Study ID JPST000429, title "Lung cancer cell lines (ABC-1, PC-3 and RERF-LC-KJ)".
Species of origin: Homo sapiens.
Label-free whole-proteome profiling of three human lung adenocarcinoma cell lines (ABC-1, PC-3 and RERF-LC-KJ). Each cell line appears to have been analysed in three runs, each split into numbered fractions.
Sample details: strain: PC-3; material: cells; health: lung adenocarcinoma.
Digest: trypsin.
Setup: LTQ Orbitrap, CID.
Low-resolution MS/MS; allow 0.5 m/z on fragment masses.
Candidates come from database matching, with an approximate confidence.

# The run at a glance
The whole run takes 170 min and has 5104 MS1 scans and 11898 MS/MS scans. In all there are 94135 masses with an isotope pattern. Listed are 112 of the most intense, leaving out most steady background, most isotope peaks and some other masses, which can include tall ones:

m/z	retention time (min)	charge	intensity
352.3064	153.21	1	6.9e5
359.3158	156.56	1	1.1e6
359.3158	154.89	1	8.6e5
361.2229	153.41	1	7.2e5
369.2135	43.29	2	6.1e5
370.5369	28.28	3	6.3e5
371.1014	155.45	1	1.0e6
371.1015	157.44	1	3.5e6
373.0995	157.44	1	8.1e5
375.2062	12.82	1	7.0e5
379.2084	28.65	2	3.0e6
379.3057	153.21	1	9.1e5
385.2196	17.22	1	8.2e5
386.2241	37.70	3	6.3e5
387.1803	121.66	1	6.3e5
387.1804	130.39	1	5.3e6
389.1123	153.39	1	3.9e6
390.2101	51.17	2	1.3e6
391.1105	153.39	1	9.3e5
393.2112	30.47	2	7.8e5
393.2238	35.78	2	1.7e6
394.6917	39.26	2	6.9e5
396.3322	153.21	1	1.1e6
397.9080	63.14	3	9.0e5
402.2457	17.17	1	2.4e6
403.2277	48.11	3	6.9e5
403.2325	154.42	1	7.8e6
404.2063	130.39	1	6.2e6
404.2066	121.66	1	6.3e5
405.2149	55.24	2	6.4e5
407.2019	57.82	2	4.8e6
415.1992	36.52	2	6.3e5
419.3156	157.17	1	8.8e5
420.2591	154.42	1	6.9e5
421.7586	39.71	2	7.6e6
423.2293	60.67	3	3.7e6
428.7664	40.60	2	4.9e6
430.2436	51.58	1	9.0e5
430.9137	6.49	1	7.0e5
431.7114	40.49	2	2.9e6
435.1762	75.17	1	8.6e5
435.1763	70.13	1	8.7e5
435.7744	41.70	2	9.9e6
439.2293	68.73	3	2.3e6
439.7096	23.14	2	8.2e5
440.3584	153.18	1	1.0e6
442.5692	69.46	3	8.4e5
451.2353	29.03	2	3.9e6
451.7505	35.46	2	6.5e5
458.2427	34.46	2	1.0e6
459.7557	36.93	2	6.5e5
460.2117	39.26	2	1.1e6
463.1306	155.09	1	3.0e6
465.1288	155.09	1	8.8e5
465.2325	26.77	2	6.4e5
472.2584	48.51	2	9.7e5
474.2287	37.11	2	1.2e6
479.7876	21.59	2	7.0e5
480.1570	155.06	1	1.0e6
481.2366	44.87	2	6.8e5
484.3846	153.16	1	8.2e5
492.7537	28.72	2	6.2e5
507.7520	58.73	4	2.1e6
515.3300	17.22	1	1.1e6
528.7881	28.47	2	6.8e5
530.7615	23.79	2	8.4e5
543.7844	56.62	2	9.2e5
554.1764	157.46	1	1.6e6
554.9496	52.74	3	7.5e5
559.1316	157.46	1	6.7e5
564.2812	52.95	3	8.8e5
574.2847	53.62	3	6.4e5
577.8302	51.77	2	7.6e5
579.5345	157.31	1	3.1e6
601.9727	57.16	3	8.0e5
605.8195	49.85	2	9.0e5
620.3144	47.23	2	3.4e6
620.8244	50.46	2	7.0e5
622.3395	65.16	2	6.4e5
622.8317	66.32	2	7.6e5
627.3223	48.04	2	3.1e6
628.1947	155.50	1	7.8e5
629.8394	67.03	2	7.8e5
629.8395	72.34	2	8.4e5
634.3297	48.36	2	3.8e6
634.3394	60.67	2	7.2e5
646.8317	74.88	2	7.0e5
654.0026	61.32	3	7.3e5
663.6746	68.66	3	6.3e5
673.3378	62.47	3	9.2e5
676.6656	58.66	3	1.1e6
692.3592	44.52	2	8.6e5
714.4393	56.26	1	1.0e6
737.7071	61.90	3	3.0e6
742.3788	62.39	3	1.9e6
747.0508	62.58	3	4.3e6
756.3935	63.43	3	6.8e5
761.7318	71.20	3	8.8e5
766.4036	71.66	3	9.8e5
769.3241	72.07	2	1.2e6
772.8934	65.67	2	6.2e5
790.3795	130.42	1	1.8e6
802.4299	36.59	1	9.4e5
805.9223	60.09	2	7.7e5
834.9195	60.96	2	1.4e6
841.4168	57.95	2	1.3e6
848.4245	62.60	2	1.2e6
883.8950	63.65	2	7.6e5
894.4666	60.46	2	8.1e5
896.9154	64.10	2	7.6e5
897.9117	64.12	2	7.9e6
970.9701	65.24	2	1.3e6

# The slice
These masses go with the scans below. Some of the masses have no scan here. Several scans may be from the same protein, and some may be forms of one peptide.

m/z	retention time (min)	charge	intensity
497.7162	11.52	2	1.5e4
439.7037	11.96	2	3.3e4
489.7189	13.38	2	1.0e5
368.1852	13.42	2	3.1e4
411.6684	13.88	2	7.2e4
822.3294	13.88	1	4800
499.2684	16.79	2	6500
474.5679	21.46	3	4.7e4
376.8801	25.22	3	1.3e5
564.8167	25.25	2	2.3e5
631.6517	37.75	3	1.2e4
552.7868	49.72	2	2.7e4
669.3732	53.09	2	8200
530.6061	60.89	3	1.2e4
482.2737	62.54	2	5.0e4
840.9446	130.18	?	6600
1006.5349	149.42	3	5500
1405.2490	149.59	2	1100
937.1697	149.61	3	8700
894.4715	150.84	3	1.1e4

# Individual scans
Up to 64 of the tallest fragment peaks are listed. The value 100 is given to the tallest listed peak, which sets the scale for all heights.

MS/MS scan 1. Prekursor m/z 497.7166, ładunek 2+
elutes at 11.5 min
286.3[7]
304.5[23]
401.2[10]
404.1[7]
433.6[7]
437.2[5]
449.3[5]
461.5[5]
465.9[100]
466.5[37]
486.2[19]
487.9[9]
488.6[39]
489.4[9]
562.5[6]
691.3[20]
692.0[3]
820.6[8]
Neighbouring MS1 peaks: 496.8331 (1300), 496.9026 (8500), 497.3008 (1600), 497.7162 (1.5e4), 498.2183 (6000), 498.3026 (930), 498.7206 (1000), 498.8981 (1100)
Assignments:
b6	820.6
y2 or b2	304.5
y5 or b5	691.3
precursor-H2O^2	488.6
Likeliest peptide: RM(+15.99)EEEER, probability 99%
Protein: Plectin (PLEC, Q15149)

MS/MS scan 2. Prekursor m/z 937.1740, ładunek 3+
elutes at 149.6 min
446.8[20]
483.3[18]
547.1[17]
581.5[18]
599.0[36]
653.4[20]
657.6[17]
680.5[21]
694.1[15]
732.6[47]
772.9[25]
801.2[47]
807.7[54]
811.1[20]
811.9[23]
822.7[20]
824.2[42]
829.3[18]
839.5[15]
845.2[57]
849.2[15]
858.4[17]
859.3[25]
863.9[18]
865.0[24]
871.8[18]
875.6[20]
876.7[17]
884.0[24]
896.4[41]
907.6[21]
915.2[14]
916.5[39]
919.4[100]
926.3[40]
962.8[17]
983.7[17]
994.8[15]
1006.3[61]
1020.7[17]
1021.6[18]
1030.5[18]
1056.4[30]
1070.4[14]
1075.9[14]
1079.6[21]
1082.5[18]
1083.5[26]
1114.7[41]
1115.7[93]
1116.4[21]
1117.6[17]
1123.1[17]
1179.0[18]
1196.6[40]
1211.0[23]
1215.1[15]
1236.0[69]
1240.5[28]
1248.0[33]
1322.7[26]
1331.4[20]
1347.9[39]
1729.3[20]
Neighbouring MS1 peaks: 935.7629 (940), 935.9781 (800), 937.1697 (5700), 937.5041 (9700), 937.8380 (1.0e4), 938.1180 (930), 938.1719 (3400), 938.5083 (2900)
Assignments:
y6	581.5
y11	1020.7
y14 +GAV	1248.0
b11	1083.5
b12 +I	1196.6
b12^2	599.0
b15^2 +PGI	732.6
b21^2	994.8
b22^2 +A	1030.5
b23^2 +V	1079.6
b26^2 +AGA	1179.0
b27^2 +I	1236.0
b16-H2O^2	772.9
b29^2 or a14	1322.7
Likeliest peptide: KEGEEADAPGVIPGIVGAVVVAVAGAISSF, probability 90%
Protein: CD99 antigen (CD99, P14209)

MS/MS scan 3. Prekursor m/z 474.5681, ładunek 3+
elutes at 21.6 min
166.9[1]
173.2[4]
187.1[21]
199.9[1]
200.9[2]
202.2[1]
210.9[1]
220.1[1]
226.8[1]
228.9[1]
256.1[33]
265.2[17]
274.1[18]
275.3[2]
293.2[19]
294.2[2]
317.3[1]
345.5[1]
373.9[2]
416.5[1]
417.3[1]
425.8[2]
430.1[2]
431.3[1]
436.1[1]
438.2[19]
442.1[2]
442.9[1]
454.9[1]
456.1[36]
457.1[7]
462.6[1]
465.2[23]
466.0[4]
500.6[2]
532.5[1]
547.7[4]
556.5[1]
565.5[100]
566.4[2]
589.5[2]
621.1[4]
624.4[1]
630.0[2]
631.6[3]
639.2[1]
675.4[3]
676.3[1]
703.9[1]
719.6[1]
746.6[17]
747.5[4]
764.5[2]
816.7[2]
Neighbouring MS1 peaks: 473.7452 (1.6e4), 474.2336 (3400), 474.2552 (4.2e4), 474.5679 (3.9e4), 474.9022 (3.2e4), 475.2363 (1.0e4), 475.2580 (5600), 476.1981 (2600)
Assignments:
y6	675.4
y7 +A	746.6
y7^2	373.9
b6^2	274.1
y8^2 or b9^2	438.2
Likeliest peptide: ASVAAM(+15.99)EAKEQLSA, probability 30%; alternatively YEPAAVSEQGDKK, probability 15%
Protein: TP53-binding protein 1 (TP53BP1, Q12888), if the peptide is right

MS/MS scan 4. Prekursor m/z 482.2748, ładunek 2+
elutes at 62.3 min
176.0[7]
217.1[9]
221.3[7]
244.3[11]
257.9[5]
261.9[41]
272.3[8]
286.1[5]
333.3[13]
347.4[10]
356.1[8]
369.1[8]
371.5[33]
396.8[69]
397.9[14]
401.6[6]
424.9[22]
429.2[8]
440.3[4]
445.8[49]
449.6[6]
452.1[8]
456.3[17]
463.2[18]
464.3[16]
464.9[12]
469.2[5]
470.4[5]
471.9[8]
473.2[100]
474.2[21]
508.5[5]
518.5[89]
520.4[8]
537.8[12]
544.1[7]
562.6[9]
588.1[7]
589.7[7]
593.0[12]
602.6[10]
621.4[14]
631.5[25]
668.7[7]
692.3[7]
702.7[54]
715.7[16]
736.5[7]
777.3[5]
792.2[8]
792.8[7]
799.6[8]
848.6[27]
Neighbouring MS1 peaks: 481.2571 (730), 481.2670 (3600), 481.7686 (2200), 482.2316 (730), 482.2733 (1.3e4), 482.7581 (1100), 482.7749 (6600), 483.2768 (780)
Assignments:
y2 +RP	272.3
y3 +V	371.5
y4 +F	518.5
y5 +L	631.5
y6 +A	702.7
b3 +FNA	333.3
b7	848.6
b7^2	424.9
y7-NH3	799.6
b2-H2O	244.3
precursor-H2O^2	473.2
Likeliest peptide: FNALFVRP, probability 99%
Protein: Cytoplasmic dynein 1 heavy chain 1 (DYNC1H1, Q14204)

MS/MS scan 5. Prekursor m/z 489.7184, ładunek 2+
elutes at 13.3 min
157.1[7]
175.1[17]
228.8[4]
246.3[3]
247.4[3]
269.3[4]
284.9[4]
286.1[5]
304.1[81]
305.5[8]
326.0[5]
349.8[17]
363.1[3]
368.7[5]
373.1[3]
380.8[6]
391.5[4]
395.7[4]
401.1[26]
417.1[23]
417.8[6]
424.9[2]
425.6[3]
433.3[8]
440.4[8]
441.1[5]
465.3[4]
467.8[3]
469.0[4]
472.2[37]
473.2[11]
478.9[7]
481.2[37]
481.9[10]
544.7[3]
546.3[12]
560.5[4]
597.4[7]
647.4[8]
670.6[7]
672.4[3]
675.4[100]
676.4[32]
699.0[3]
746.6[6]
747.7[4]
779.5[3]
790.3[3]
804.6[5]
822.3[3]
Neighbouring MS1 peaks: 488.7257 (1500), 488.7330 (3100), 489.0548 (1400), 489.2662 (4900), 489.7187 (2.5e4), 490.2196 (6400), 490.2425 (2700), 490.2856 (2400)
Assignments:
y1 +R	175.1
y2 +E	304.1
y3 +E	433.3
y6 +MEE	822.3
b3 +RME	417.1
b4 +E	546.3
b5 +E	675.4
y1-H2O	157.1
y2-H2O	286.1
a5	647.4
precursor-H2O^2	481.2
b5 iso1	676.4
Likeliest peptide: RMEEEER, probability 95%
Protein: Plectin (PLEC, Q15149)

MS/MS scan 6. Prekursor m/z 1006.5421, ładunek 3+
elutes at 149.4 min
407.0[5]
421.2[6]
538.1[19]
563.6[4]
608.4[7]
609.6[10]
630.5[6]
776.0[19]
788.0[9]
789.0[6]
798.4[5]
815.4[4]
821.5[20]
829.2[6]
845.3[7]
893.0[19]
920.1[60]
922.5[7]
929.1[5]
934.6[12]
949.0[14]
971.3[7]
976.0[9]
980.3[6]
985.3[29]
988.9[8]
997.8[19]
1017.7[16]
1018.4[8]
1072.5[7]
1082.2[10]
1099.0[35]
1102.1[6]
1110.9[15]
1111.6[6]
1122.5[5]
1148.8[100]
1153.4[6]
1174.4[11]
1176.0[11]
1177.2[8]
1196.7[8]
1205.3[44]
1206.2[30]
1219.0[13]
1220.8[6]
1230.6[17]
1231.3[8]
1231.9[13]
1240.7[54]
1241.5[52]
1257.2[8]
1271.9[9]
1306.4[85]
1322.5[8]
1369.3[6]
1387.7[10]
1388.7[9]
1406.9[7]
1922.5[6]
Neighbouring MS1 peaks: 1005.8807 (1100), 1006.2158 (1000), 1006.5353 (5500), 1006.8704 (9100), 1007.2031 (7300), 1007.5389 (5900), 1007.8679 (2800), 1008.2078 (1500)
Assignments:
y3 +YPK	407.0
y4 +M	538.1
y7 +VLA	821.5
y19^2	1082.2
y22^2 +PAE	1230.6
b16^2	893.0
b18^2 +AL	985.3
b20^2 +EV	1099.0
b21^2 +V	1148.8
b22^2 +L	1205.3
b23^2 +A	1240.7
b24^2 +M	1306.4
b25^2 +Y	1387.7
y23-H2O^2	1257.2
b18-H2O^2	976.0
b23-H2O^2	1231.9
Likeliest peptide: FLPEAPAELLQIFDEAALEVVLAMYPK, probability 90%
Protein: DNA replication licensing factor MCM2 (MCM2, P49736)

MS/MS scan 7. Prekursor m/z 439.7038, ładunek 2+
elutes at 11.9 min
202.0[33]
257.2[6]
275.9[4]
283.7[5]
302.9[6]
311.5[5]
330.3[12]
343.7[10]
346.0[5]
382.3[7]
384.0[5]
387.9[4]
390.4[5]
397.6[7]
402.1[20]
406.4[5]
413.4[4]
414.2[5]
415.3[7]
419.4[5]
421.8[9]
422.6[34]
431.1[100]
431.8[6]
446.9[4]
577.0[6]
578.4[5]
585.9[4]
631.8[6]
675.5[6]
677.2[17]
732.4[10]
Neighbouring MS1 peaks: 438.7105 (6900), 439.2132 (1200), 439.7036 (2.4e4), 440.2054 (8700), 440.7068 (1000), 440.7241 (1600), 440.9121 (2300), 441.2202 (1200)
Assignments:
y5	677.2
b2 +SN	202.0
b3 +T	302.9
b6 +EYH	732.4
y5-H2O^2	330.3
b5-H2O	577.0
Likeliest peptide: SNTEYHK, probability 55%
Protein: E3 ubiquitin-protein ligase HUWE1 (HUWE1, Q7Z6Z7), if the peptide is right

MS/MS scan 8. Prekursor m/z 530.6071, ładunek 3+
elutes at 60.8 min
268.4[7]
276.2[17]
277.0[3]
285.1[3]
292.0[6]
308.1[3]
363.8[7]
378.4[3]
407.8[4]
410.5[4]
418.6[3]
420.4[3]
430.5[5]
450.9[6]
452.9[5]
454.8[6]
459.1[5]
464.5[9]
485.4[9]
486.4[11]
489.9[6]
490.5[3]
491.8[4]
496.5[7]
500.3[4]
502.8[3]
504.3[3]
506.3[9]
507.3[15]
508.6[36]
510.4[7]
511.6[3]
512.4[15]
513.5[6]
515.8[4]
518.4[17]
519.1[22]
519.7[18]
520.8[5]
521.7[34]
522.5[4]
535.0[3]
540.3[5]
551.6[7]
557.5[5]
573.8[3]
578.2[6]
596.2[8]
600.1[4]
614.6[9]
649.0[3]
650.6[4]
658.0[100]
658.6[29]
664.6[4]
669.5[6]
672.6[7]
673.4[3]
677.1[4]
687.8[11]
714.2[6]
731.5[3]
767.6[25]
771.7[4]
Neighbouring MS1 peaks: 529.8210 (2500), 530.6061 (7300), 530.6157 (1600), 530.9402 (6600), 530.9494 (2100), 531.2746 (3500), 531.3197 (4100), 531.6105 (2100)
Assignments: no ion series assigned
Likeliest peptide: unidentified

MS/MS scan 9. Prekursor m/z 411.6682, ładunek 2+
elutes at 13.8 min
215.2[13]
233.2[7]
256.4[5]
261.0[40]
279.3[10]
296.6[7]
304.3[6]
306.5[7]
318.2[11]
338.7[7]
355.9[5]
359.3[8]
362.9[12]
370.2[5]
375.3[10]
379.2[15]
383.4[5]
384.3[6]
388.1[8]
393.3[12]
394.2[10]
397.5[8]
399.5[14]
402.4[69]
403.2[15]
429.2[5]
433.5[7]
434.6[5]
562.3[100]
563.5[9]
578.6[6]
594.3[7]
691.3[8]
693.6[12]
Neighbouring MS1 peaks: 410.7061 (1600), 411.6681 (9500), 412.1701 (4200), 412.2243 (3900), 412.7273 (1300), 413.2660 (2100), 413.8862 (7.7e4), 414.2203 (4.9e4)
Assignments:
y3 +GNK	318.2
y5 +DE	562.3
y6 +E	691.3
y4-H2O	429.2
a2	233.2
b2 or y2	261.0
precursor-H2O^2	402.4
y5 iso1	563.5
Likeliest peptide: MEDEGNK, probability 90%
Protein: Isoform 2 of Astrocytic phosphoprotein PEA-15 (PEA15, Q15121-2)

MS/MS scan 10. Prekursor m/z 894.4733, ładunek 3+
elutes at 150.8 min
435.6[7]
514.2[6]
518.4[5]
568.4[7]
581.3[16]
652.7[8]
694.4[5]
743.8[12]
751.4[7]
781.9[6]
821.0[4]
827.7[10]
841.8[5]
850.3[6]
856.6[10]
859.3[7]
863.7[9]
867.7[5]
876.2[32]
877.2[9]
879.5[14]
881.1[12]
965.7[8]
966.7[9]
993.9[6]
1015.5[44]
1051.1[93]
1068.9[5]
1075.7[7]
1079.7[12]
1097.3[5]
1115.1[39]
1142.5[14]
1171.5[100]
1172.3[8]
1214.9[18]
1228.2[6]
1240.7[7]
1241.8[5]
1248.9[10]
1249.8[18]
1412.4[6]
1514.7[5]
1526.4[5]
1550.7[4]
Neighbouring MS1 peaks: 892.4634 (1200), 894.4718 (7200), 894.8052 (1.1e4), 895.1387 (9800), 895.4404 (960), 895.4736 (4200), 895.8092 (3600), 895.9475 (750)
Against scan 2, this peptide measures about 128.10 Da lighter. The peaks in common include scan 2's y6. Shifted by that mass, divided by the ion's charge: that scan's b23^2 to 1015.5 (b22^2 here), b26^2 to 1115.1 (b25^2 here), b27^2 to 1171.5 (b26^2 here).
Assignments:
y6	581.3
y7 +A	652.7
y8 +V	751.4
b9	856.6
b19^2	881.1
b22^2 +VAV	1015.5
b23^2 +A	1051.1
b24^2 +G	1079.7
b25^2 +A	1115.1
b26^2 +I	1171.5
b28-H2O^2	1249.8
Likeliest peptide: EGEEADAPGVIPGIVGAVVVAVAGAISSF, probability 60%
Protein: CD99 antigen (CD99, P14209), if the peptide is right

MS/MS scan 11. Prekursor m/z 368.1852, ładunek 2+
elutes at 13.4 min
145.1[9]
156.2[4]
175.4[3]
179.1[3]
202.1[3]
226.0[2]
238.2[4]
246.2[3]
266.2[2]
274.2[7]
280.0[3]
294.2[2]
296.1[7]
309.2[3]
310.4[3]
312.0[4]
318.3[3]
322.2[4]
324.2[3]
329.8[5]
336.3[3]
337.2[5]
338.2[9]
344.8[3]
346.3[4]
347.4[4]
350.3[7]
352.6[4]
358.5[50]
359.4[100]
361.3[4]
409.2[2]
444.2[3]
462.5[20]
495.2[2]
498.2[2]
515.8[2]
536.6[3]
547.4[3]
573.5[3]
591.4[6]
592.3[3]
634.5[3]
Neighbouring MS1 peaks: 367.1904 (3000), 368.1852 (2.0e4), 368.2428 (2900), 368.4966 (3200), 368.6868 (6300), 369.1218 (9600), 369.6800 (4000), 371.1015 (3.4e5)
Assignments:
y3 +SVR	361.3
y4 +T	462.5
y5 +E	591.4
b2 +SG	145.1
y5-H2O	573.5
a3	246.2
precursor-H2O^2	359.4
y5 iso1	592.3
Likeliest peptide: SGETSVR, probability 95%
Protein: E3 ubiquitin-protein ligase HUWE1 (HUWE1, Q7Z6Z7)

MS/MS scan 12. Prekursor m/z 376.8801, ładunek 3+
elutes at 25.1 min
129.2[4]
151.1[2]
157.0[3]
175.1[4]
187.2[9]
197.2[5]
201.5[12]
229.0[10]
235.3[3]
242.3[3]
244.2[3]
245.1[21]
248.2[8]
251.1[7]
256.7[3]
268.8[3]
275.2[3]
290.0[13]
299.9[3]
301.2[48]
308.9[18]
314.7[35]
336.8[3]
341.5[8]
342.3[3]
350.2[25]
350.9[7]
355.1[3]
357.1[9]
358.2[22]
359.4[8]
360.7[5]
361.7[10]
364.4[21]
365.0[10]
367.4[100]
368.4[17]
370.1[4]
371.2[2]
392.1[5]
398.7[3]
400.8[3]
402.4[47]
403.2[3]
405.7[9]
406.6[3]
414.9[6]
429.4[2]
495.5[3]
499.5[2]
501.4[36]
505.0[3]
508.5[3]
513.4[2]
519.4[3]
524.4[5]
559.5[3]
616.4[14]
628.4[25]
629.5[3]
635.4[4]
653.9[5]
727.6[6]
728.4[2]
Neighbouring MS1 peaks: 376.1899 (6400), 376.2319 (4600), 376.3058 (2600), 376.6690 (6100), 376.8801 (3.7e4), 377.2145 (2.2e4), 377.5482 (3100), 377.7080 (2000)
Assignments:
y2 +PK	244.2
y3 +G	301.2
y4 +T	402.4
y5 +V	501.4
y6 +D	616.4
y6^2	308.9
y7^2 +V	358.2
y10^2 +KGD	508.5
b2 +IK	242.3
b5 +GDV	513.4
b6 +D	628.4
b6^2	314.7
b7^2 +V	364.4
b8^2 +T	414.9
y1-H2O	129.2
b8-H2O^2	405.7
b6 iso1	629.5
Likeliest peptide: IKGDVDVTGPK, probability 95%
Protein: Neuroblast differentiation-associated protein AHNAK (AHNAK, Q09666)

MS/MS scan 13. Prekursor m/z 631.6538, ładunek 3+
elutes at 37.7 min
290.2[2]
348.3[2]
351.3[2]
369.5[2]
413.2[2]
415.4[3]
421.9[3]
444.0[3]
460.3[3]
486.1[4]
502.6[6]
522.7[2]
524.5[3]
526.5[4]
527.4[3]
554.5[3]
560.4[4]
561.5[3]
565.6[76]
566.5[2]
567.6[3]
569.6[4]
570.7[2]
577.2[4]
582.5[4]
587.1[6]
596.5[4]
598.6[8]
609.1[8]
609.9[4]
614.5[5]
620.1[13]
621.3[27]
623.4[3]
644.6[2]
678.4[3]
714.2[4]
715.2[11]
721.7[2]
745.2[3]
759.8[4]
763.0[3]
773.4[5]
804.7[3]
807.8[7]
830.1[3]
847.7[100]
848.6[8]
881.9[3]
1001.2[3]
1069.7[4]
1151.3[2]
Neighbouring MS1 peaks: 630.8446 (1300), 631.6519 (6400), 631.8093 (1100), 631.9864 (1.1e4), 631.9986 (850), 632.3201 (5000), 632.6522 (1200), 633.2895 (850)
Assignments:
y16^2	847.7
b11^2	565.6
b12^2 +S	609.1
Likeliest peptide: TPSLSSLNSQDSSIEISK, probability 60%
Protein: Kinase D-interacting substrate of 220 kDa (KIDINS220, Q9ULH0), if the peptide is right

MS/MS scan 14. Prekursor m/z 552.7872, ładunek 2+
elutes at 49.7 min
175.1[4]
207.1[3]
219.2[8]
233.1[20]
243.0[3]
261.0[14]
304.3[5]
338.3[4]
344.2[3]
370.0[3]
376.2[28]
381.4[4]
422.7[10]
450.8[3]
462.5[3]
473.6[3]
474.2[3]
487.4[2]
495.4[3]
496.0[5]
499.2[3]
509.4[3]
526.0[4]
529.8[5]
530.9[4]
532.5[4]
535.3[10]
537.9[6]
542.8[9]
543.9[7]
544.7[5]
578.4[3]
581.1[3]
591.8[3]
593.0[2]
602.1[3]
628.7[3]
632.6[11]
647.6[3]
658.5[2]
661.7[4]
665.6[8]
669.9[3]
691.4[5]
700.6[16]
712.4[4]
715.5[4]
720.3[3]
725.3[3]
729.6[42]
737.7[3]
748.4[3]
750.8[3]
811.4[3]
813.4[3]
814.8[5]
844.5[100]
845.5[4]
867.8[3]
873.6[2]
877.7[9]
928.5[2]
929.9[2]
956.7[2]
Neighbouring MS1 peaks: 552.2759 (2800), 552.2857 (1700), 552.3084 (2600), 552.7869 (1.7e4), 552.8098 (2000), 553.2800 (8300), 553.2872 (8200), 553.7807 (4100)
Assignments:
y1 +R	175.1
y2 +E	304.3
y5 +NTL	632.6
y6 +P	729.6
y7 +D	844.5
y7^2	422.7
b3 +FLD	376.2
a2	233.1
y7 iso1	845.5
Likeliest peptide: FLDPNTLER, probability 70%
Protein: Epiplakin (EPPK1, P58107), if the peptide is right

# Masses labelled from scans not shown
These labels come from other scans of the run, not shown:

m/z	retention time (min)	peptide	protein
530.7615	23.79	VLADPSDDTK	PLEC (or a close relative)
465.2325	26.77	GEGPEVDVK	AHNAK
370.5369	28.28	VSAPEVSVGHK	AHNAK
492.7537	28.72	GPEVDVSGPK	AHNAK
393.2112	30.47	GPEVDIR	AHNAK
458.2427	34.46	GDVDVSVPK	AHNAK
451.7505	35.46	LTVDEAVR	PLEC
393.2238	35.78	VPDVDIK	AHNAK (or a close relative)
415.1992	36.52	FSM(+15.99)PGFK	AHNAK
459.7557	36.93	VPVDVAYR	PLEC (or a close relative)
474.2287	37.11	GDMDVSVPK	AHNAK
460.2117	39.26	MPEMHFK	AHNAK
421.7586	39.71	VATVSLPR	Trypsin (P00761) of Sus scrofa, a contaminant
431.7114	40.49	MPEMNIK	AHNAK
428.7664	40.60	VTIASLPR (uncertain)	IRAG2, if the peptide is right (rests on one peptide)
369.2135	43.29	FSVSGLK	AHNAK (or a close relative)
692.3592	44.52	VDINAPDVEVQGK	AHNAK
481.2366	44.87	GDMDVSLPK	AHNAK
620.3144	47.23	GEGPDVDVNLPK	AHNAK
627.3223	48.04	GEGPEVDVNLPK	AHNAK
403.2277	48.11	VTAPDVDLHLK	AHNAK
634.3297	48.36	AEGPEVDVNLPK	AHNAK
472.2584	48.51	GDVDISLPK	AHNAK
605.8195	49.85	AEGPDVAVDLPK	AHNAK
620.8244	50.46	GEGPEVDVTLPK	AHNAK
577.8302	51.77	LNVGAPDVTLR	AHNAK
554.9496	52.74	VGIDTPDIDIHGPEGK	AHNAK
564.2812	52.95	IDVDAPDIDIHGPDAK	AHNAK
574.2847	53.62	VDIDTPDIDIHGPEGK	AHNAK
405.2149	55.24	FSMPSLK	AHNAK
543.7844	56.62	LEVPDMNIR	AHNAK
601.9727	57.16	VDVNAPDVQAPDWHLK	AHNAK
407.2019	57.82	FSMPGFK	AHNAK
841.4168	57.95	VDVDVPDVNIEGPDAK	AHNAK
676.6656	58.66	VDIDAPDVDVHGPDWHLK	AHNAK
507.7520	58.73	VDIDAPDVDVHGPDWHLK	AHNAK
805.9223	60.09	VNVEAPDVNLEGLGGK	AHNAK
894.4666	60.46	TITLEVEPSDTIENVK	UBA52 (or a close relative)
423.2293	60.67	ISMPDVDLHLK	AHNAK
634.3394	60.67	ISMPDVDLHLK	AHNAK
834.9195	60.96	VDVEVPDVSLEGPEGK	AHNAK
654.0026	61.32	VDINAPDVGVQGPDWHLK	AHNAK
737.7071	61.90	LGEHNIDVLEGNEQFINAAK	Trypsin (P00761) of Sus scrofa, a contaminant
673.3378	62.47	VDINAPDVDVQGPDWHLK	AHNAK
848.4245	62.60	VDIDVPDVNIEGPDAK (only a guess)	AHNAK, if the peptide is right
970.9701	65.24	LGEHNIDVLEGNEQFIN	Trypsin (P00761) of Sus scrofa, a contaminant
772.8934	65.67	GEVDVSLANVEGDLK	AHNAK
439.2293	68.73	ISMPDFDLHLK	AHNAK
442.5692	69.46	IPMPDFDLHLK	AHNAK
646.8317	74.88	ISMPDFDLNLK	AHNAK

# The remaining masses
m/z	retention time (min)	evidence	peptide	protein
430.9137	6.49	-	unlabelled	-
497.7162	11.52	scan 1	RM(+15.99)EEEER	PLEC
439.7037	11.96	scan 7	SNTEYHK (uncertain)	HUWE1, if the peptide is right
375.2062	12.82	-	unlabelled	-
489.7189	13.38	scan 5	RMEEEER	PLEC
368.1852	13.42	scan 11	SGETSVR	HUWE1
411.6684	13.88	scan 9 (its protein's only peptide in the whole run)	MEDEGNK	PEA15 (rests on one peptide)
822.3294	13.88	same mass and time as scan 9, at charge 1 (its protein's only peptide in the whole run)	MEDEGNK	PEA15 (rests on one peptide)
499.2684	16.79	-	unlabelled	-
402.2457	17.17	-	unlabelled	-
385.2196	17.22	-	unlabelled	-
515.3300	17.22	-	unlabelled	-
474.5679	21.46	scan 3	ASVAAM(+15.99)EAKEQLSA (only a guess)	TP53BP1, if the peptide is right
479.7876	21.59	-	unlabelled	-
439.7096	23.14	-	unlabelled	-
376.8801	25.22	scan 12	IKGDVDVTGPK	AHNAK
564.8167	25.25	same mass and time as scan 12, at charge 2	IKGDVDVTGPK	AHNAK
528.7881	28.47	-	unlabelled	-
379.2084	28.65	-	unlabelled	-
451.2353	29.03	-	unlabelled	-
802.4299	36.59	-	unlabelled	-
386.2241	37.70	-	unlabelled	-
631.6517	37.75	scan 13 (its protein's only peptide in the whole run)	TPSLSSLNSQDSSIEISK (uncertain)	KIDINS220, if the peptide is right (rests on one peptide)
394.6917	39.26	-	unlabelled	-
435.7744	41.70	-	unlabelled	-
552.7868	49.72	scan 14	FLDPNTLER (uncertain)	EPPK1, if the peptide is right
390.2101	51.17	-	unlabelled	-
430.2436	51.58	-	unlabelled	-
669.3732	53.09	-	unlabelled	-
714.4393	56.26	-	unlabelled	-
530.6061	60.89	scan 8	unlabelled	-
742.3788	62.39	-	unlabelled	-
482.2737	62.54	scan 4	FNALFVRP	DYNC1H1
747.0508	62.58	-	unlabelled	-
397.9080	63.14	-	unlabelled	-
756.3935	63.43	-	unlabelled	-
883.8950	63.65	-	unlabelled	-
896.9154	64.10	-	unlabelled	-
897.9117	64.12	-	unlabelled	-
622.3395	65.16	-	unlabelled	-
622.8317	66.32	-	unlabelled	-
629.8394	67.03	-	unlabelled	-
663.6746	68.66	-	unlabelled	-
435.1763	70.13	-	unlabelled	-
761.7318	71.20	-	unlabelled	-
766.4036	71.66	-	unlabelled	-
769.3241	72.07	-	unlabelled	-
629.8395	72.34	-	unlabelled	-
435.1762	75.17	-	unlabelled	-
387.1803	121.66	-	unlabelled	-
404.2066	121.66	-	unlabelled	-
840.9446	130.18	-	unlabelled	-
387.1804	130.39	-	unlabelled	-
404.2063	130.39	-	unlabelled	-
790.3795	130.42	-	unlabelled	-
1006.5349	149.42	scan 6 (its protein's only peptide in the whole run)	FLPEAPAELLQIFDEAALEVVLAMYPK	MCM2 (rests on one peptide)
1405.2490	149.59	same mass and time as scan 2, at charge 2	KEGEEADAPGVIPGIVGAVVVAVAGAISSF	CD99
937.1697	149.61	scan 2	KEGEEADAPGVIPGIVGAVVVAVAGAISSF	CD99
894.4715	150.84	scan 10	EGEEADAPGVIPGIVGAVVVAVAGAISSF (uncertain)	CD99, if the peptide is right
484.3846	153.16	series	likely an ethoxylated polymer, one of a series 44.026 Da apart in neutral mass	-
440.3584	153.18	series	likely an ethoxylated polymer, one of a series 44.026 Da apart in neutral mass	-
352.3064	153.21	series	likely an ethoxylated polymer, one of a series 44.026 Da apart in neutral mass	-
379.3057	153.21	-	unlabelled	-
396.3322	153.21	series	likely an ethoxylated polymer, one of a series 44.026 Da apart in neutral mass	-
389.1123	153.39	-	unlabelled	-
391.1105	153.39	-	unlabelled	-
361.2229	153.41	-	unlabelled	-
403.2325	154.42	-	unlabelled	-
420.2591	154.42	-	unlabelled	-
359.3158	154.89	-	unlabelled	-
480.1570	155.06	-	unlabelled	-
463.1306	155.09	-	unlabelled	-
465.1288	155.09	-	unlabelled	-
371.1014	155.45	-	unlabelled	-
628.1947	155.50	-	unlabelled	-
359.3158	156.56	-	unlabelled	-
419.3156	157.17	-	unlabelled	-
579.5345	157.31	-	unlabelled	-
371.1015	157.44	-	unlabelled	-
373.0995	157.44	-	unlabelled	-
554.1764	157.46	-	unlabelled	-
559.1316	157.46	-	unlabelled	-